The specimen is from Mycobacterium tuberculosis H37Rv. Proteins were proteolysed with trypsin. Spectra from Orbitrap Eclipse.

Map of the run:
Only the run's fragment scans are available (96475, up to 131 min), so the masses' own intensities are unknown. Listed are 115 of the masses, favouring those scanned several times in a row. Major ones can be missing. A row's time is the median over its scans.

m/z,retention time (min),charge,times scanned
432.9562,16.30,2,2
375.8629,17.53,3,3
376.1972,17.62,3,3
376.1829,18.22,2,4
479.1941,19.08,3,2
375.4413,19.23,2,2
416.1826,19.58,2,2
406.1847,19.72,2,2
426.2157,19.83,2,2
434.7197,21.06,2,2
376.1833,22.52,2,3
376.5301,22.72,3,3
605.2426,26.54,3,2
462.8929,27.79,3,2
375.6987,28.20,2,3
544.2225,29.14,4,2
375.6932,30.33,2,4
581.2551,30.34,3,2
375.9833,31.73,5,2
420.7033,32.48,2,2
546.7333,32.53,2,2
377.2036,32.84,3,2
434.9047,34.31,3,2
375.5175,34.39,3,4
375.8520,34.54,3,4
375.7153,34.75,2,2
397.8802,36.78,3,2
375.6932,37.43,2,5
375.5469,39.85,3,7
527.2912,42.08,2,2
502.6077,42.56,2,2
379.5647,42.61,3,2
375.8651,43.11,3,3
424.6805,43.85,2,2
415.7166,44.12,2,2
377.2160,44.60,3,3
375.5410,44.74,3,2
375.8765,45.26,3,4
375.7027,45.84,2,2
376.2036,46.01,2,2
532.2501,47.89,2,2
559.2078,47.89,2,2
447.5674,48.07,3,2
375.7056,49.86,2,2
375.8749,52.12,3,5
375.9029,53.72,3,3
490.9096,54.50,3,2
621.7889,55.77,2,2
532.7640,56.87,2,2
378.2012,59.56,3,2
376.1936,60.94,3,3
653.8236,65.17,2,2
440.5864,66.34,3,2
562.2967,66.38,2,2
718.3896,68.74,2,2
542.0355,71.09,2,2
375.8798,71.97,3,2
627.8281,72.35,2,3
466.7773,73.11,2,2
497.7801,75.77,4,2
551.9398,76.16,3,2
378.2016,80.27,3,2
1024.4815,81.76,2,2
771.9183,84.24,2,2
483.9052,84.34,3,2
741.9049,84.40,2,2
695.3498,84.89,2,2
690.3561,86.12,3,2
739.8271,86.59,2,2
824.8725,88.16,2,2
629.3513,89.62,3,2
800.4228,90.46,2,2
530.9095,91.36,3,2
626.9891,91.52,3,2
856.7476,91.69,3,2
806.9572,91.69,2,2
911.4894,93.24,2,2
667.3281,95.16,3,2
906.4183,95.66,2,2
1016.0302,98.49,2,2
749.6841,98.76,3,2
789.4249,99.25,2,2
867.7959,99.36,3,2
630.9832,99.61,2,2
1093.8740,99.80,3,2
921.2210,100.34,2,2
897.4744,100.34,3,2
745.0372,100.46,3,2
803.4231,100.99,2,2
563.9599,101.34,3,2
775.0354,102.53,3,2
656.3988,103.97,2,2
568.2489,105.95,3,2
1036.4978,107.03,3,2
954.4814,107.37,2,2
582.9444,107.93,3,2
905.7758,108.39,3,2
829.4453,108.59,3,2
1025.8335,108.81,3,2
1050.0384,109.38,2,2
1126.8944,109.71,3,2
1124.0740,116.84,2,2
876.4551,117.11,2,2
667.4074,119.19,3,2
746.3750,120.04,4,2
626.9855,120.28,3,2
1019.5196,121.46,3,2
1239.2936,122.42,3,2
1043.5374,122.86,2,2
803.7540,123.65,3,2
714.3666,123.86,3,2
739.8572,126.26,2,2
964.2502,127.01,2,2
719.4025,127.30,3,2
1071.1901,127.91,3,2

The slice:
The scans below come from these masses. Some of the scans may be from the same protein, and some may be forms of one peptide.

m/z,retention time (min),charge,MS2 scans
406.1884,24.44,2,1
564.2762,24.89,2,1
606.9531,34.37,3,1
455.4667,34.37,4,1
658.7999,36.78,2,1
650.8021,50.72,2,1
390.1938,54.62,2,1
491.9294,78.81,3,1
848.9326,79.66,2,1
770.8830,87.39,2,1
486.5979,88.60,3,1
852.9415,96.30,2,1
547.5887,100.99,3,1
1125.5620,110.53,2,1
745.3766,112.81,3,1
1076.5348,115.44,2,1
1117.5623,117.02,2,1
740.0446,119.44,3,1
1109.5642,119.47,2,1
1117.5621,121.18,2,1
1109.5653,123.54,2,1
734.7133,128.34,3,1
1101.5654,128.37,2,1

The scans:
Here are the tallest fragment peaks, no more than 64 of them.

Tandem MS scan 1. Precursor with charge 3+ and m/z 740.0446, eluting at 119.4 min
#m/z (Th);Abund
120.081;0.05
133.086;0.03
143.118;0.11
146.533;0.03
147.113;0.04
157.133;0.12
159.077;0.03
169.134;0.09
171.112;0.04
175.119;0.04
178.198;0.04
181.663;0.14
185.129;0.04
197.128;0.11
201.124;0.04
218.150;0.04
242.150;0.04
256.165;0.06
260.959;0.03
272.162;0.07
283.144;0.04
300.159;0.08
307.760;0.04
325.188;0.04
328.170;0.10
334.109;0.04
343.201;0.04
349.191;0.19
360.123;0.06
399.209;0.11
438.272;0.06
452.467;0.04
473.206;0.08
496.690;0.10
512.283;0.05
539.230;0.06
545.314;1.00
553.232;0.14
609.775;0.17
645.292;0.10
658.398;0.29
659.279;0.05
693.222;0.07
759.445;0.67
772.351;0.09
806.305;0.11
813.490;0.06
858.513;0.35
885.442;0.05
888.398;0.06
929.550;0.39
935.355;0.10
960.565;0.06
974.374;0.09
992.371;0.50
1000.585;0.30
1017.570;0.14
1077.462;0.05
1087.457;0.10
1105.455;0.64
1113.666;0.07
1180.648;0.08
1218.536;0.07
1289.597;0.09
Call: MSDPDM(ox)IEGIIAAVTIPVMAK
Estimated confidence: 80%
Other contenders: M(ox)SDPDMIEGIIAAVTIPVMAK (15%)
Too few site-determining ions to place the modification firmly.
Ion assignments, taking the likeliest candidate:
y1	147.113
y2	218.150
y3	349.191
y5	545.314
y6	658.398
y7	759.445
y8	858.513
y9	929.550
y10	1000.585
y11	1113.666
b3	334.109
b6	693.222
b7	806.305
b8	935.355
b9	992.371
b10	1105.455
b11	1218.536
y2-NH3	201.124
b10-H2O	1087.457
a10	1077.462
int(GI-CO)	143.118
int(IA-CO)	157.133
int(PV-CO)	169.134
int(GI)	171.112
int(IA)	185.129
int(PV)	197.128
int(AAV)	242.150
int(IAA)	256.165
int(AVT)	272.162
int(PVM)	328.170
int(AAVT)	343.201
int(PDM(ox))	360.123
int(PVMA)	399.209
int(PDM(ox)I)	473.206

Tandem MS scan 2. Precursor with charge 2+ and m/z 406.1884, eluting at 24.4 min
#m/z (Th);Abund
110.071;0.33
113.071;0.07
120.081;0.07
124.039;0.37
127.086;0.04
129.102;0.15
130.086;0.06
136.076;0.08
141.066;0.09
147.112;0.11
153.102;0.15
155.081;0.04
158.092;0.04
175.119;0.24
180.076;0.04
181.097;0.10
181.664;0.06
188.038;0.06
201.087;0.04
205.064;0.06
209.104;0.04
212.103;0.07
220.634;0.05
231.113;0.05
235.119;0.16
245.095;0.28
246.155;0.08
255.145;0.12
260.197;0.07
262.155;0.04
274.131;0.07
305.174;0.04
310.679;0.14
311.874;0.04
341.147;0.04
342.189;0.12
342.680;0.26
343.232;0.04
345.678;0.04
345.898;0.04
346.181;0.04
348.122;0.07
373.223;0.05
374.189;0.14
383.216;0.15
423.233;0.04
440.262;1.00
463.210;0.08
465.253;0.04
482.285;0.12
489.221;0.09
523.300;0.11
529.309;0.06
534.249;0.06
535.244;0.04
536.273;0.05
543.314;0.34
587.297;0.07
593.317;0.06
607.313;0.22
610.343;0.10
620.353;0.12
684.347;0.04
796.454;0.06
Call: GM(ox)AEM(ox)LK
Estimated confidence: 90%
Ion assignments:
y1	147.112
y2	260.197
y4	536.273
y5	607.313
b2	205.064
y1-H2O	129.102
y1-NH3	130.086
y3-CH4SO	343.232
y5-CH4SO	543.314
b2-CH4SO	141.066
b3-CH4SO	212.103
b4-CH4SO	341.147
precursor-CH4SO++	374.189

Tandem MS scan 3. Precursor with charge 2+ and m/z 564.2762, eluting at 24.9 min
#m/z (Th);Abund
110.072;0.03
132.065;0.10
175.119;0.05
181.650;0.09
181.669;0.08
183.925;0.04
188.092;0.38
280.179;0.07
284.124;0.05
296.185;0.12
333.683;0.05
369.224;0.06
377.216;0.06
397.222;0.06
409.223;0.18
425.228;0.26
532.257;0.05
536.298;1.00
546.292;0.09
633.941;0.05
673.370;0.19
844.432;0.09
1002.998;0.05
Call: DPAGNPATGTAR
Estimated confidence: 90%
Ion assignments:
y1	175.119
y7	673.370
y9	844.432
b3	284.124

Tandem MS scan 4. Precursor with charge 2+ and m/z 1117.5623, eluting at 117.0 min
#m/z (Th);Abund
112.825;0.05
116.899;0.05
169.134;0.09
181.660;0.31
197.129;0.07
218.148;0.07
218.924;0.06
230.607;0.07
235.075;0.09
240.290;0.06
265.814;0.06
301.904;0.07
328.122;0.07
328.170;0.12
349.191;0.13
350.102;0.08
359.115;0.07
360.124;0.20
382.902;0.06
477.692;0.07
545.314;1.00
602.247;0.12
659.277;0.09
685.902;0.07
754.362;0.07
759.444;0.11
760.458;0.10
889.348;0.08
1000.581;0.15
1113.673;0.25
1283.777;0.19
Call: M(ox)SDPDM(ox)IEGIIAAVTIPVMAK
Estimated confidence: 90%
Ion assignments:
y2	218.148
y3	349.191
y5	545.314
y7	759.444
y10	1000.581
y11	1113.673
y13	1283.777
b2	235.075
b3	350.102
int(PV-CO)	169.134
int(PV)	197.129
int(PVM)	328.170
int(PDM(ox))	360.124
int(PDM(ox)IE)	602.247

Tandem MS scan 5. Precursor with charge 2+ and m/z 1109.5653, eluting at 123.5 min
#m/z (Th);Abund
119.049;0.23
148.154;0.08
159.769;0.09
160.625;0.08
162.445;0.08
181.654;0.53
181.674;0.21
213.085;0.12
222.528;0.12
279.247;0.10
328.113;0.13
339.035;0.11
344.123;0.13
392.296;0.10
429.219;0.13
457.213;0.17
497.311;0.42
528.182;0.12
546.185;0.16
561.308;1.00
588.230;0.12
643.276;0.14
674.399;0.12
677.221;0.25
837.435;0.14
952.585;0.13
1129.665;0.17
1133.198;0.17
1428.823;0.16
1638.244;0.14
Call: MSDPDMIEGIIAAVTIPVM(ox)AK
Estimated confidence: 90%
Ion assignments:
y5	561.308
y6	674.399
y11	1129.665
y14	1428.823
b5	546.185
b6	677.221
y5-CH4SO	497.311
y10-CH4SO	952.585
b5-H2O	528.182
int(DPD)	328.113
int(PDMI)	457.213
int(PDMIEG)	643.276

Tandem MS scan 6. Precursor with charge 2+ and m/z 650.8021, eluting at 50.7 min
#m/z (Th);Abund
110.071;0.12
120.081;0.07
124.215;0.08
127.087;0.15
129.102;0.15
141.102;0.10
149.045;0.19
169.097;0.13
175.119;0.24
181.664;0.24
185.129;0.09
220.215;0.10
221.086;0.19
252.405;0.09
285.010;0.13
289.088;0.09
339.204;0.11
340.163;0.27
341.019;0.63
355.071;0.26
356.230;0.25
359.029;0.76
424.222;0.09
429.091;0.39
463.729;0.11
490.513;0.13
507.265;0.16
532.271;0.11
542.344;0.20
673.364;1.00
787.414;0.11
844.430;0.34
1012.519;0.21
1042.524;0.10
Against scan 3, the neutral mass is about 173.05 Da heavier. Shared peaks include that scan's y1, y7 and y9.
Call: (ac)-MDPAGNPATGTAR
Estimated confidence: 90%
Ion assignments:
y1	175.119
y7	673.364
y8	787.414
y9	844.430
y11	1012.519
b2	289.088
int(PAGN)	340.163

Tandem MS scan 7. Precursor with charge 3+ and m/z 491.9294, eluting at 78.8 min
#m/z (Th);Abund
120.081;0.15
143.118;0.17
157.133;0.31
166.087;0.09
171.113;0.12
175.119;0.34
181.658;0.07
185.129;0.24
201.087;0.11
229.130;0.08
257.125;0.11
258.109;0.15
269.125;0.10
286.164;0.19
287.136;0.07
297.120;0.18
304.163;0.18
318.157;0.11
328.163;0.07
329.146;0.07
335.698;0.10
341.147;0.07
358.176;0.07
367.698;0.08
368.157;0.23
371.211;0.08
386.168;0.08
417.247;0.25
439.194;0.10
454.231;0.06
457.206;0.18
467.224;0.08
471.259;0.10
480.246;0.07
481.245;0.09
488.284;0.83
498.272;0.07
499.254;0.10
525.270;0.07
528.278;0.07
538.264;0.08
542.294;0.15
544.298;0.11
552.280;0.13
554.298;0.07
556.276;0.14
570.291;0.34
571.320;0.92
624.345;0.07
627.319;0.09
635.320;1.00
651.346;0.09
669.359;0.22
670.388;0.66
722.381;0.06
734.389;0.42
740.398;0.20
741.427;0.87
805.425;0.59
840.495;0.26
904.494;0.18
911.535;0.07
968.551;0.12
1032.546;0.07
Call: IAEGAGAVAVM(ox)ALER
Estimated confidence: 99%
Ion assignments:
y1	175.119
y2	304.163
y3	417.247
y4	488.284
y5	635.320
y6	734.389
y6++	367.698
y7	805.425
y8	904.494
y10	1032.546
b2	185.129
b6	499.254
b7	570.291
b8	669.359
b9	740.398
y2-NH3	287.136
y4-NH3	471.259
y5-CH4SO	571.320
y6-CH4SO	670.388
y6-CH4SO++	335.698
y7-CH4SO	741.427
y8-CH4SO	840.495
y9-CH4SO	911.535
y10-CH4SO	968.551
b6-H2O	481.245
b7-H2O	552.280
b8-H2O	651.346
b9-H2O	722.381
a2	157.133
a7	542.294
int(AV-CO)	143.118
int(AV)	171.113
int(AE)	201.087
int(GAGA)	257.125
int(AEG)	258.109
int(AEGA)	329.146

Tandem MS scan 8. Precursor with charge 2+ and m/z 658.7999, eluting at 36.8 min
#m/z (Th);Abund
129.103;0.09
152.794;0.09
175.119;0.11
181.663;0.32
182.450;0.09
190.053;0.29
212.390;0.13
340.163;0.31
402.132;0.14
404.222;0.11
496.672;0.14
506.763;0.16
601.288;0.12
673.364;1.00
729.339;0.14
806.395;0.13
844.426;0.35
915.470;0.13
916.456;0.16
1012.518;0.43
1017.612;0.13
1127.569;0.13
Relative to scan 6, this peptide measures about 16.00 Da heavier. Shared peaks include scan 6's y1, y7, y9 and y11.
Call: (ac)-M(ox)DPAGNPATGTAR
Estimated confidence: 99%
Ion assignments:
y1	175.119
y4	404.222
y7	673.364
y9	844.426
y10	915.470
y11	1012.518
y11++	506.763
b1	190.053
b3	402.132
int(PAGN)	340.163

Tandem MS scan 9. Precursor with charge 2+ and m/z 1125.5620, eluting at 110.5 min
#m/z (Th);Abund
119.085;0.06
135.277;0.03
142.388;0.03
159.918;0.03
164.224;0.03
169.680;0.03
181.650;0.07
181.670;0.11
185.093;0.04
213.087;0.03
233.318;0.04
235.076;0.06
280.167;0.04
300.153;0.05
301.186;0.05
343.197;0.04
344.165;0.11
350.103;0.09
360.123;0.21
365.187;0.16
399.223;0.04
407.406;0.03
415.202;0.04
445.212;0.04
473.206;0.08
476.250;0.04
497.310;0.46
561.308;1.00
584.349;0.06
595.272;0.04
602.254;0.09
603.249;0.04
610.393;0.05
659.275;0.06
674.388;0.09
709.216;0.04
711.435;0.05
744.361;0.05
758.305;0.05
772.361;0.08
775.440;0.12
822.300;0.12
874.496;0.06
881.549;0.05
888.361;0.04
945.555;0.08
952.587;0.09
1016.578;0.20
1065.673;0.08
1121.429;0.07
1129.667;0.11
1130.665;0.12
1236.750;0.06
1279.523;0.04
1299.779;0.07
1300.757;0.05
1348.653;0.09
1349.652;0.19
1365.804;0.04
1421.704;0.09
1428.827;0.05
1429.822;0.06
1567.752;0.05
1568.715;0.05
Relative to scan 4, this peptide measures about 16.00 Da heavier. Moved by the same mass: scan 4's y3 to 365.187, y5 to 561.308, y7 to 775.440, y10 to 1016.578, y11 to 1129.667.
Call: MSDPDM(diox)IEGIIAAVTIPVM(ox)AK
Estimated confidence: 70%
Other contenders: M(diox)SDPDMIEGIIAAVTIPVM(ox)AK (15%)
Too few site-determining ions to place the modification firmly.
Ion assignments, taking the likeliest candidate:
y3	365.187
y5	561.308
y6	674.388
y7	775.440
y8	874.496
y9	945.555
y10	1016.578
y11	1129.667
y13	1299.779
y14	1428.827
b6	709.216
b7	822.300
b10	1121.429
y3-CH4SO	301.186
y5-CH4SO	497.310
y6-CH4SO	610.393
y9-CH4SO	881.549
y10-CH4SO	952.587
y11-CH4SO	1065.673
int(IEG)	300.153
int(AAVT)	343.197
int(PVM(ox))	344.165
int(PVM(ox)A)	415.202
y11 13C	1130.665
y14 13C	1429.822

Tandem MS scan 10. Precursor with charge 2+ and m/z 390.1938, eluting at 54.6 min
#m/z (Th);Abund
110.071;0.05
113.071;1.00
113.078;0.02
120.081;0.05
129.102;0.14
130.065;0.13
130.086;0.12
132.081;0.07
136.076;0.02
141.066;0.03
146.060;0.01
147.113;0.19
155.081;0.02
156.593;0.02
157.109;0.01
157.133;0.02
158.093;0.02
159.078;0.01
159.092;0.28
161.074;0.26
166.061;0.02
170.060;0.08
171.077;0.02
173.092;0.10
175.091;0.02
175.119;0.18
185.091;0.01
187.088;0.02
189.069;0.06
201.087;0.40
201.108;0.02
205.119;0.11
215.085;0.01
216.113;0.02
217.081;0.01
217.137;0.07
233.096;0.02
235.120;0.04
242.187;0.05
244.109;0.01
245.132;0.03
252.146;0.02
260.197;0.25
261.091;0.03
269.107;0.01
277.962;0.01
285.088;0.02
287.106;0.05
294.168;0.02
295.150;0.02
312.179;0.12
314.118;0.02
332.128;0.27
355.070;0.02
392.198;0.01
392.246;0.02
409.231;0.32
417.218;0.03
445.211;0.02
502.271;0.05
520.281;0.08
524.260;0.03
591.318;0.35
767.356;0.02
Call: GMAEMLK
Estimated confidence: 95%
Ion assignments:
y1	147.113
y2	260.197
y4	520.281
y5	591.318
b2	189.069
y1-H2O	129.102
y1-NH3	130.086
y2-H2O	242.187
y4-H2O	502.271
a2	161.074
int(MAE-H2O)	314.118
int(MAE)	332.128
int(AEML)	445.211

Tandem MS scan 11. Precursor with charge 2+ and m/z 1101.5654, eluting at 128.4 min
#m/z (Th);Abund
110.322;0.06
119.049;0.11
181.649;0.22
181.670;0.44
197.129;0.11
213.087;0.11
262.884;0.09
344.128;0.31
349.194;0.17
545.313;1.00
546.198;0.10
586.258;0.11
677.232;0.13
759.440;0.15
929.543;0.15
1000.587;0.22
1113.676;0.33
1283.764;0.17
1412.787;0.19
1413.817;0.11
Against scan 5, this peptide measures about 16.00 Da lighter. Recurring here: that scan's b6. Moved by the same mass: scan 5's y5 to 545.313, y11 to 1113.676.
Call: MSDPDMIEGIIAAVTIPVMAK
Estimated confidence: 90%
Ion assignments:
y3	349.194
y5	545.313
y7	759.440
y9	929.543
y10	1000.587
y11	1113.676
y13	1283.764
b6	677.232
int(PV)	197.129
int(DP)	213.087
int(PDM)	344.128
int(PDMIE)	586.258

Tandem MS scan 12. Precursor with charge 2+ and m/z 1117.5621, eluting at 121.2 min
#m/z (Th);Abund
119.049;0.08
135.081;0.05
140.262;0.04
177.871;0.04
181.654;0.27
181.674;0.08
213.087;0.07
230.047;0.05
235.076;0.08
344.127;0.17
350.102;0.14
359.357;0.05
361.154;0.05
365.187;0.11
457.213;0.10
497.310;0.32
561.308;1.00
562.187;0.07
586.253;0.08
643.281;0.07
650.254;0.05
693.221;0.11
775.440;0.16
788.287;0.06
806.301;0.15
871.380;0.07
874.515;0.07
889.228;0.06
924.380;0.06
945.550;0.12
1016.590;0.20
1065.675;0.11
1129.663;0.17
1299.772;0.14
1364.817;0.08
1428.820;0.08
Relative to scan 5, the neutral mass is about 15.99 Da heavier. Shared peaks include that scan's y5, y11 and y14. Shifted by that mass: scan 5's b5 to 562.187, b6 to 693.221.
Call: M(ox)SDPDMIEGIIAAVTIPVM(ox)AK
Estimated confidence: 99%
Ion assignments:
y3	365.187
y5	561.308
y7	775.440
y8	874.515
y9	945.550
y10	1016.590
y11	1129.663
y13	1299.772
y14	1428.820
b2	235.076
b3	350.102
b5	562.187
b6	693.221
b7	806.301
y5-CH4SO	497.310
y11-CH4SO	1065.675
y14-CH4SO	1364.817
b7-H2O	788.287
int(DP)	213.087
int(PDM)	344.127
int(PDMI)	457.213
int(PDMIE)	586.253
int(PDMIEG)	643.281

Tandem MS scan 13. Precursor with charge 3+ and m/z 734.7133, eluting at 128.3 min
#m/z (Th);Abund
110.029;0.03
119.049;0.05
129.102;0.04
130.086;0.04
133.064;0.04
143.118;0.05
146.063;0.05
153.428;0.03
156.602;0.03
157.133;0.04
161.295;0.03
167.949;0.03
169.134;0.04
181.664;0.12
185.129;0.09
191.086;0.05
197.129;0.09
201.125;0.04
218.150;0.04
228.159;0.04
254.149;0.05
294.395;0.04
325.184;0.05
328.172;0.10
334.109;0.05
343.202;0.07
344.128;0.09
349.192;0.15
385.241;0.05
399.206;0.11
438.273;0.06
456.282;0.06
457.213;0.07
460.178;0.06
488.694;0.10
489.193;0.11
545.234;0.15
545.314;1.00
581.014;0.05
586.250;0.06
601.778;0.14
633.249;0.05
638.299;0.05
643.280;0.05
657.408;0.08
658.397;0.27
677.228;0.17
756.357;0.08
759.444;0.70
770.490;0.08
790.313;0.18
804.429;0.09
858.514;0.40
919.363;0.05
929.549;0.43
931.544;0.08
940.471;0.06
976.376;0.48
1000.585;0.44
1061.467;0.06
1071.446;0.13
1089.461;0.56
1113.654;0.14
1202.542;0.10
The same neutral mass as scan 11, at another charge and at about the same time. Shared peaks include that scan's b6, y3, y5, y7, y9 and y10.
Call: MSDPDMIEGIIAAVTIPVMAK
Estimated confidence: 99%
Ion assignments:
y2	218.150
y3	349.192
y5	545.314
y6	658.397
y7	759.444
y8	858.514
y9	929.549
y10	1000.585
b3	334.109
b6	677.228
b7	790.313
b8	919.363
b9	976.376
b10	1089.461
b11	1202.542
y1-H2O	129.102
y1-NH3	130.086
y2-NH3	201.125
b10-H2O	1071.446
a2	191.086
a10	1061.467
int(IA-CO)	157.133
int(PV-CO)	169.134
int(IA)	185.129
int(PV)	197.129
int(PVM)	328.172
int(PDM)	344.128
int(PVMA)	399.206
int(PDMI)	457.213
int(PDMIEG)	643.280

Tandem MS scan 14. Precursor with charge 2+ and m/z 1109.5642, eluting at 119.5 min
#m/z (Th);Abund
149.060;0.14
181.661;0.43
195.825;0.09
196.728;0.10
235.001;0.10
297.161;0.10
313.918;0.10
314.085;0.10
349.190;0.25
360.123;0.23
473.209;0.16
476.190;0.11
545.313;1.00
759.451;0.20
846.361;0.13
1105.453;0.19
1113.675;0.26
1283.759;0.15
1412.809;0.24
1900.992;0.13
Call: MSDPDM(ox)IEGIIAAVTIPVMAK
Estimated confidence: 45%
Other contenders: M(ox)SDPDMIEGIIAAVTIPVMAK (45%)
Too few site-determining ions to place the modification firmly.
Ion assignments, taking the likeliest candidate:
y3	349.190
y5	545.313
y7	759.451
y11	1113.675
y13	1283.759
y14	1412.809
b10	1105.453
int(PDM(ox))	360.123
int(PDM(ox)I)	473.209

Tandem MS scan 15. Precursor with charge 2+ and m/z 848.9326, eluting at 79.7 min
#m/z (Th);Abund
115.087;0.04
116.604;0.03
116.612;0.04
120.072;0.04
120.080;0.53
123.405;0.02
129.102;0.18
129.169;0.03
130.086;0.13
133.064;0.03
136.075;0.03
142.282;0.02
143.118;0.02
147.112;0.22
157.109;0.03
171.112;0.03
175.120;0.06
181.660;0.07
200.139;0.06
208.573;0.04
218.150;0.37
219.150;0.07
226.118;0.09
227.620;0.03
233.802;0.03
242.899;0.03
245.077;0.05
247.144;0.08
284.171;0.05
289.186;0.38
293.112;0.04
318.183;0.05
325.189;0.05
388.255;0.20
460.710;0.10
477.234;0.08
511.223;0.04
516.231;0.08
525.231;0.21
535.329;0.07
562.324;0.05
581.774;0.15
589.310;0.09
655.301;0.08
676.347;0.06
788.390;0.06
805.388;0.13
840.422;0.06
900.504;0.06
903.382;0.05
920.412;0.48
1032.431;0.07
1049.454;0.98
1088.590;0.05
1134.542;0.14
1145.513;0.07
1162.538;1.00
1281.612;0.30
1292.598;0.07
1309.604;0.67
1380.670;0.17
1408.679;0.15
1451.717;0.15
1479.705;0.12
Call: RLTSMSEDELFVAAK
Estimated confidence: 99%
Ion assignments:
y1	147.112
y2	218.150
y3	289.186
y4	388.255
y5	535.329
b5	589.310
b6	676.347
b7	805.388
b8	920.412
b8++	460.710
b9	1049.454
b9++	525.231
b10	1162.538
b10++	581.774
b11	1309.604
b11++	655.301
b12	1408.679
b13	1479.705
y1-H2O	129.102
y1-NH3	130.086
y2-H2O	200.139
b8-NH3	903.382
b9-NH3	1032.431
b9-H2O++	516.231
b10-NH3	1145.513
a10	1134.542
a11	1281.612
a13	1451.717
precursor-NH3++	840.422
int(VA-CO)	143.118
int(VA)	171.112
int(FV-CO)	219.150
int(ED)	245.077
int(FV)	247.144
int(FVA)	318.183
F immonium	120.080

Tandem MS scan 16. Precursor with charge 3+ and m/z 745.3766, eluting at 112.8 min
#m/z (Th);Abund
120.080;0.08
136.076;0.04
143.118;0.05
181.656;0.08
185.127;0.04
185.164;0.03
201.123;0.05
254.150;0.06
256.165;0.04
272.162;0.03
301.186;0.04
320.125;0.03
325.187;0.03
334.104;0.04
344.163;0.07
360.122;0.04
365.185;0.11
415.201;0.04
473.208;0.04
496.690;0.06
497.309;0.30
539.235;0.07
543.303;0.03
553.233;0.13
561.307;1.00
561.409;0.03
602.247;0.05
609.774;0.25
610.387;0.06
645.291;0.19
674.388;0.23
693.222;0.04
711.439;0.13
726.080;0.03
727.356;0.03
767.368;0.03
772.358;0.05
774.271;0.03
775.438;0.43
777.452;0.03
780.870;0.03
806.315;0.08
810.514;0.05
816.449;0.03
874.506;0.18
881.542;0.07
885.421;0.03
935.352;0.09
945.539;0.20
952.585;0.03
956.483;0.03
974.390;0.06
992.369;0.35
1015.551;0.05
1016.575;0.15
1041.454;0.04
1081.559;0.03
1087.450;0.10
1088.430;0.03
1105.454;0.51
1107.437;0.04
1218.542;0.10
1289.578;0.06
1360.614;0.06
Same neutral mass as scan 12, in a different charge state, but 8 min earlier. A modification may sit on another residue here, which would move the fragments between the two sites. Recurring here: that scan's b6, b7, y3, y5, y7, y8, y9 and y10.
Call: MSDPDM(ox)IEGIIAAVTIPVM(ox)AK
Estimated confidence: 85%
Other contenders: M(ox)SDPDMIEGIIAAVTIPVM(ox)AK (10%)
Too few site-determining ions to place the modification firmly.
Ion assignments, taking the likeliest candidate:
y3	365.185
y5	561.307
y6	674.388
y7	775.438
y8	874.506
y9	945.539
y10	1016.575
b3	334.104
b6	693.222
b7	806.315
b8	935.352
b9	992.369
b10	1105.454
b11	1218.542
b12	1289.578
b13	1360.614
y2-NH3	201.123
y3-CH4SO	301.186
y5-CH4SO	497.309
y7-CH4SO	711.439
y8-CH4SO	810.514
y9-CH4SO	881.542
y10-CH4SO	952.585
b10-CH4SO	1041.454
b10-H2O	1087.450
int(IA)	185.127
int(AVT-H2O)	254.150
int(IAA)	256.165
int(AVT)	272.162
int(PVM(ox))	344.163
int(PDM(ox))	360.122
int(PVM(ox)A)	415.201
int(PDM(ox)I)	473.208
int(PDM(ox)IE)	602.247

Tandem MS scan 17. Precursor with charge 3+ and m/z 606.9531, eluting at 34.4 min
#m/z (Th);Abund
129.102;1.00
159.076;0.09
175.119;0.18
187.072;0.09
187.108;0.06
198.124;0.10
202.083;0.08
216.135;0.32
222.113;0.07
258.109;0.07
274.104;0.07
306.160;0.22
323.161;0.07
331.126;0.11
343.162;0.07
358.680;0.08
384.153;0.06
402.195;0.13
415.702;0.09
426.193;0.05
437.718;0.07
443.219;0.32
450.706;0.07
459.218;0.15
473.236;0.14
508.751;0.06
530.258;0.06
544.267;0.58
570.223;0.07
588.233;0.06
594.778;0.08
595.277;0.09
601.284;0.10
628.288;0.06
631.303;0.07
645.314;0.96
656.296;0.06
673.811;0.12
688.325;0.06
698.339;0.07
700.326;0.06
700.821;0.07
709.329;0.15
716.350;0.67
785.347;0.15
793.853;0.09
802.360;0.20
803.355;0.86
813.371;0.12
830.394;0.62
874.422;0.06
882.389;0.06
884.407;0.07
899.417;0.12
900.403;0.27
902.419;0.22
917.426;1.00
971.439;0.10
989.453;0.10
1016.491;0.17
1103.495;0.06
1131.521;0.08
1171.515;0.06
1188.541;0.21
Call: SKGEAGTGDVSNATTHMR
Estimated confidence: 95%
Ion assignments:
y1	175.119
y2	306.160
y3	443.219
y3++	222.113
y4	544.267
y5	645.314
y5++	323.161
y6	716.350
y6++	358.680
y7	830.394
y7++	415.702
y8	917.426
y8++	459.218
y9	1016.491
y9++	508.751
y10	1131.521
y11	1188.541
y11++	594.778
y13++	673.811
y14++	709.329
y16++	802.360
b2	216.135
b4	402.195
b5	473.236
b6	530.258
b7	631.303
b8	688.325
b9	803.355
b10	902.419
b11	989.453
b12	1103.495
y3-NH3	426.193
y5-NH3	628.288
y6-H2O	698.339
y7-NH3	813.371
y8-H2O	899.417
y8-NH3	900.403
y8-NH3++	450.706
y11-NH3	1171.515
y14-H2O++	700.326
y14-NH3++	700.821
y16-NH3++	793.853
b2-H2O	198.124
b9-H2O	785.347
b10-H2O	884.407
b11-H2O	971.439
a10	874.422
int(GT)	159.076
int(GE)	187.072
int(VS)	187.108
int(SN)	202.083
int(GEA)	258.109
int(TGD)	274.104
int(GTGD)	331.126
y11++ 13C	595.277

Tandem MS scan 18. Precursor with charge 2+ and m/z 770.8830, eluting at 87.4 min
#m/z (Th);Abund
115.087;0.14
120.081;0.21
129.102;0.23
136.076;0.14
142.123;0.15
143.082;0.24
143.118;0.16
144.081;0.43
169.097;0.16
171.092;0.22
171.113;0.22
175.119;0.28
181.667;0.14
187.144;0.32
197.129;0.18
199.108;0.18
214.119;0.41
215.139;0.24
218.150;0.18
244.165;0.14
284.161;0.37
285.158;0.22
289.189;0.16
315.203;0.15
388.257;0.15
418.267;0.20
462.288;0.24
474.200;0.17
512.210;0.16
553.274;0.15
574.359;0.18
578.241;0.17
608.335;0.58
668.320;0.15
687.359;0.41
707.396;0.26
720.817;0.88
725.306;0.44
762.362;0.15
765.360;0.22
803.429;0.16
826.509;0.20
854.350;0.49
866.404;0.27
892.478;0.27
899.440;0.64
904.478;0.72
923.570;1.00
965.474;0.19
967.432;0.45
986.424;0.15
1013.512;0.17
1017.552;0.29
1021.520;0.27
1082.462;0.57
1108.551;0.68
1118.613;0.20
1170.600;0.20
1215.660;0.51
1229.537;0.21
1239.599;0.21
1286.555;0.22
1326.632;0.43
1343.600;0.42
Against scan 15, the neutral mass is about 156.10 Da lighter. Recurring here: that scan's y2, y3 and y4.
Call: LTSMSEDELFVAAK
Estimated confidence: 99%
Ion assignments:
y2	218.150
y3	289.189
y4	388.257
y8	892.478
y9	1021.520
y10	1108.551
y11	1239.599
y12	1326.632
b2	215.139
y1-H2O	129.102
b2-H2O	197.129
b3-H2O	284.161
a2	187.144
precursor-NH3++	762.362
F immonium	120.081
Looks chimeric with: TPGGFDIEFGC(cam)EGR, charge 2, m/z 771.34; its peaks: y1 175.119, b2 199.108, y6 725.306, y7 854.350, y8 967.432, y9 1082.462, y11 1286.555

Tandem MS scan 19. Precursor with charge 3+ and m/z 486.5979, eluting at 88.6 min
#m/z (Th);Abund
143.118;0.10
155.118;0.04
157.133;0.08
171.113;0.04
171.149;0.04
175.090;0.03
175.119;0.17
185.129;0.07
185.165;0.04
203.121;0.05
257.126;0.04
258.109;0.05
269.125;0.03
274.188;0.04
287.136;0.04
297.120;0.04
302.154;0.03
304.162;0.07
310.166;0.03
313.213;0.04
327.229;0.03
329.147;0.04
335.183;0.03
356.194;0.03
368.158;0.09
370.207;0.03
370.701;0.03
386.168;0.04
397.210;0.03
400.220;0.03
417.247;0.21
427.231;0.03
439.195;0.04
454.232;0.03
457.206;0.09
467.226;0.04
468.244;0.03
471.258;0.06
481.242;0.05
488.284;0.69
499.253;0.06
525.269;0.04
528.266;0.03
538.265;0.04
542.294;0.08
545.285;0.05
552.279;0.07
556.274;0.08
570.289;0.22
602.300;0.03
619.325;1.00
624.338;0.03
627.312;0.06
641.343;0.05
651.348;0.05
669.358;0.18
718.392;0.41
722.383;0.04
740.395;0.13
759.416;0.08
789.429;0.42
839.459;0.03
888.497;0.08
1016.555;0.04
Compared with scan 7, this peptide measures about 15.99 Da lighter. Recurring here: that scan's b6, b7, b8, b9, y1, y2, y3 and y4. Moved by the same mass: that scan's y5 to 619.325, y6 to 718.392, y7 to 789.429, y8 to 888.497, y10 to 1016.555.
Call: IAEGAGAVAVMALER
Estimated confidence: 99%
Ion assignments:
y1	175.119
y2	304.162
y3	417.247
y4	488.284
y5	619.325
y5++	310.166
y6	718.392
y7	789.429
y8	888.497
y10	1016.555
b2	185.129
b6	499.253
b7	570.289
b8	669.358
b9	740.395
b10	839.459
y2-NH3	287.136
y3-NH3	400.220
y4-NH3	471.258
y5-NH3	602.300
b6-H2O	481.242
b7-H2O	552.279
b8-H2O	651.348
b9-H2O	722.383
a2	157.133
a7	542.294
int(AV-CO)	143.118
int(AV)	171.113
int(GAGA)	257.126
int(AEG)	258.109
int(AVM)	302.154
int(AEGA)	329.147

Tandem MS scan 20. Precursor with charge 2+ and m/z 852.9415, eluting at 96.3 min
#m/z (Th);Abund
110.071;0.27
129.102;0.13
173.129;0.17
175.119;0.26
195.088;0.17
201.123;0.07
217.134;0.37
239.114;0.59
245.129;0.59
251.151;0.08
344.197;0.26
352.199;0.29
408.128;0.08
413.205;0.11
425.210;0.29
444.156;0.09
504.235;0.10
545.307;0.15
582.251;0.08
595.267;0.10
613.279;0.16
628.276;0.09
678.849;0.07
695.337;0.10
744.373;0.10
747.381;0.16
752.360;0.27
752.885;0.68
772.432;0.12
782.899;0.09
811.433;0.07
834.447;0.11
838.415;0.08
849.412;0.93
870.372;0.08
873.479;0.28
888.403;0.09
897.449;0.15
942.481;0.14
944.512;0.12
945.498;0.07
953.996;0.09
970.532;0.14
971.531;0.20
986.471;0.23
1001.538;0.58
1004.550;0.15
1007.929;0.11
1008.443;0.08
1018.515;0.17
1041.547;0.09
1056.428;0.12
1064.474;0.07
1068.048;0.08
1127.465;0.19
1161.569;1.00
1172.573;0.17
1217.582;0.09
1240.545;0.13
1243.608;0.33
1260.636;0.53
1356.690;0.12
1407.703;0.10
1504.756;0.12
Call: TVPFVC(cam)GATNLGEALR
Estimated confidence: 99%
Ion assignments:
y1	175.119
y5	545.307
y7	772.432
y8	873.479
y9	944.512
y10	1001.538
y11	1161.569
y12	1260.636
y13	1407.703
y14	1504.756
y14++	752.885
b2	201.123
y12-NH3	1243.608
y14-NH3++	744.373
a2	173.129
int(VPF)	344.197

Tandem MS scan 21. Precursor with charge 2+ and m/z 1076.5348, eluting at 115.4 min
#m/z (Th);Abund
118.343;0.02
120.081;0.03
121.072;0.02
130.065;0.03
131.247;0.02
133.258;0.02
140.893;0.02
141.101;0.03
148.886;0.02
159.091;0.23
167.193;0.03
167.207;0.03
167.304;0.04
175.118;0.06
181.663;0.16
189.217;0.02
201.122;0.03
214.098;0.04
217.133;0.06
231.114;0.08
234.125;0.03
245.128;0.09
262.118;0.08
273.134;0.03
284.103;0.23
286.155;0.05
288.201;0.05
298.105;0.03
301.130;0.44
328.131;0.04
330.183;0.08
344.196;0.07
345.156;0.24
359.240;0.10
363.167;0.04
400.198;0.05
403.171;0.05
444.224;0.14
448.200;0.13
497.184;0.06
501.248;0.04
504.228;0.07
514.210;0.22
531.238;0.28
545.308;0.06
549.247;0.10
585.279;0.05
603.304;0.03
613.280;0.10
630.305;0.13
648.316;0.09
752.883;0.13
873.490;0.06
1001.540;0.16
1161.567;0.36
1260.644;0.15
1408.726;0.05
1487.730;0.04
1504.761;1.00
Relative to scan 20, this peptide measures about 447.19 Da heavier. Recurring here: scan 20's y1, y5, y8, y10, y11, y12, y14 and y14++. Moved by the same mass: scan 20's b2 to 648.316 (b5 here).
Call: WNFTVPFVC(cam)GATNLGEALR
Estimated confidence: 99%
Ion assignments:
y1	175.118
y2	288.201
y3	359.240
y5	545.308
y8	873.490
y10	1001.540
y11	1161.567
y12	1260.644
y14	1504.761
y14++	752.883
b2	301.130
b3	448.200
b4	549.247
b5	648.316
y14-NH3	1487.730
b2-NH3	284.103
b4-H2O	531.238
b5-H2O	630.305
a2	273.134
int(TV)	201.122
int(PF-CO)	217.133
int(NF-CO)	234.125
int(PF)	245.128
int(NF)	262.118
int(VPF)	344.196
int(NFT-H2O)	345.156
int(NFT)	363.167
int(PFVC(cam))	504.228
F immonium	120.081
W immonium	159.091

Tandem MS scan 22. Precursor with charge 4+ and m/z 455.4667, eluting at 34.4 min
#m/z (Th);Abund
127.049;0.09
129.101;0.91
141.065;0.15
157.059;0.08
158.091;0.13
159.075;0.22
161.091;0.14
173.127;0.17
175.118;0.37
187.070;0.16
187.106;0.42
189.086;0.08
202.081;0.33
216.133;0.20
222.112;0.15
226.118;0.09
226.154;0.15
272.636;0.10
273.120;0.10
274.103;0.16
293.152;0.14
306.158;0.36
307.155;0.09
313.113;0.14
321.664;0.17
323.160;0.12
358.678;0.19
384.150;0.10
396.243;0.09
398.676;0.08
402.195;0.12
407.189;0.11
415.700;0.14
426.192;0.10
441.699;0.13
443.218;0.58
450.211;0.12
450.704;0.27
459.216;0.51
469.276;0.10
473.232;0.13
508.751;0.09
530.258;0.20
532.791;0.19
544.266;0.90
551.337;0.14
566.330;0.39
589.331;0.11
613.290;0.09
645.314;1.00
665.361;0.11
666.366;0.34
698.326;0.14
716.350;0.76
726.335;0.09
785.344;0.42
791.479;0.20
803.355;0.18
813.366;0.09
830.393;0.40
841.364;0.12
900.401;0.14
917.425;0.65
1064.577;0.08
The same neutral mass as scan 17, in a different charge state and at about the same time. Shared peaks include that scan's y5++, y6, y6++, y7, y7++, y8, y8++ and y9++.
Call: SKGEAGTGDVSNATTHMR
Estimated confidence: 99%
Ion assignments:
y1	175.118
y2	306.158
y3	443.218
y3++	222.112
y4	544.266
y4++	272.636
y5	645.314
y5++	323.160
y6	716.350
y6++	358.678
y7	830.393
y7++	415.700
y8	917.425
y8++	459.216
y9++	508.751
b2	216.133
b4	402.195
b5	473.232
b6	530.258
b9	803.355
y1-NH3	158.091
y3-NH3	426.192
y7-NH3	813.366
y7-NH3++	407.189
y8-NH3	900.401
y8-H2O++	450.211
y8-NH3++	450.704
b7-H2O	613.290
b9-H2O	785.344
int(GT-H2O)	141.065
int(GT)	159.075
int(GE)	187.070
int(VS)	187.106
int(SN)	202.081
int(SNA)	273.120
int(TGD)	274.103
Looks chimeric with: TSLSGEPKPPPQK, charge 3, m/z 455.92; its peaks: b2 189.086, y4 469.276, y5 566.330, y7 791.479, y10 1064.577

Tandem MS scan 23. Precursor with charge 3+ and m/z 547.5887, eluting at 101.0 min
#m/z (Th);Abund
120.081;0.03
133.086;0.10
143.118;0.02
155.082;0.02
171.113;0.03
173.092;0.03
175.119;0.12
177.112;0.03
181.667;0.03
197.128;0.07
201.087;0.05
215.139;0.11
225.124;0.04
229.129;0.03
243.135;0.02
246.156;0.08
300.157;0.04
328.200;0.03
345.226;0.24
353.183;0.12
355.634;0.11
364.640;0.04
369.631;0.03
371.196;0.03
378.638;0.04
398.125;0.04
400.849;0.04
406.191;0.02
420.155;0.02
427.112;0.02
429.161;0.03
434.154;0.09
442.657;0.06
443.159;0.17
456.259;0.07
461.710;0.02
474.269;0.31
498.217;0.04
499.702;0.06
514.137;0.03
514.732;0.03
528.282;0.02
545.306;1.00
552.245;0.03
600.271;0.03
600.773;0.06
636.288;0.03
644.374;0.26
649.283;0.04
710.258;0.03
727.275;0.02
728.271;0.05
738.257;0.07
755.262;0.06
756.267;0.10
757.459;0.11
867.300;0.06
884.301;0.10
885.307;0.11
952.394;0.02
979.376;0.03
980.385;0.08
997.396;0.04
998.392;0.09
Call: unknown

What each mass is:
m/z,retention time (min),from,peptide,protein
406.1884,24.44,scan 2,GM(ox)AEM(ox)LK,pdxS
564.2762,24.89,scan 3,DPAGNPATGTAR,pdxS
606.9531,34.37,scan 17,SKGEAGTGDVSNATTHMR,pdxS
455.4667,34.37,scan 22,SKGEAGTGDVSNATTHMR,pdxS
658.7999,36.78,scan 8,(ac)-M(ox)DPAGNPATGTAR,pdxS
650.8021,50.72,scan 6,(ac)-MDPAGNPATGTAR,pdxS
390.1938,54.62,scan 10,GMAEMLK,pdxS
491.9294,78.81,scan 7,IAEGAGAVAVM(ox)ALER,pdxS
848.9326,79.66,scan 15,RLTSMSEDELFVAAK,pdxS
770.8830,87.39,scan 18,LTSMSEDELFVAAK,pdxS
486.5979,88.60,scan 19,IAEGAGAVAVMALER,pdxS
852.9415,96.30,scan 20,TVPFVC(cam)GATNLGEALR,pdxS
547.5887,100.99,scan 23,unknown,-
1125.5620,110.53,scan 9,MSDPDM(diox)IEGIIAAVTIPVM(ox)AK (site uncertain),pdxS
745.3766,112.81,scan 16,MSDPDM(ox)IEGIIAAVTIPVM(ox)AK (site uncertain),pdxS
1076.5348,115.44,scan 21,WNFTVPFVC(cam)GATNLGEALR,pdxS
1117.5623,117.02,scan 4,M(ox)SDPDM(ox)IEGIIAAVTIPVMAK,pdxS
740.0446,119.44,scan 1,MSDPDM(ox)IEGIIAAVTIPVMAK (site uncertain),pdxS
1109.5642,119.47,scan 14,MSDPDM(ox)IEGIIAAVTIPVMAK (site uncertain),pdxS
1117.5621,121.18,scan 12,M(ox)SDPDMIEGIIAAVTIPVM(ox)AK,pdxS
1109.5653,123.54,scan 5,MSDPDMIEGIIAAVTIPVM(ox)AK,pdxS
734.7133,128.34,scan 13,MSDPDMIEGIIAAVTIPVMAK,pdxS
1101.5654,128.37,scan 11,MSDPDMIEGIIAAVTIPVMAK,pdxS

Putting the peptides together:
- Scans 1, 2, 3, 4, 5, 6, 7, 8, 9, 10, 11, 12, 13, 14, 15, 16, 17, 18, 19, 20, 21 and 22: 10 peptides of Pyridoxal 5'-phosphate synthase subunit PdxS (pdxS, P9WII9). These scans cover residues 1-13, 17-23, 38-52, 66-86, 124-142, 153-170 and 178-192 of its 299 residues.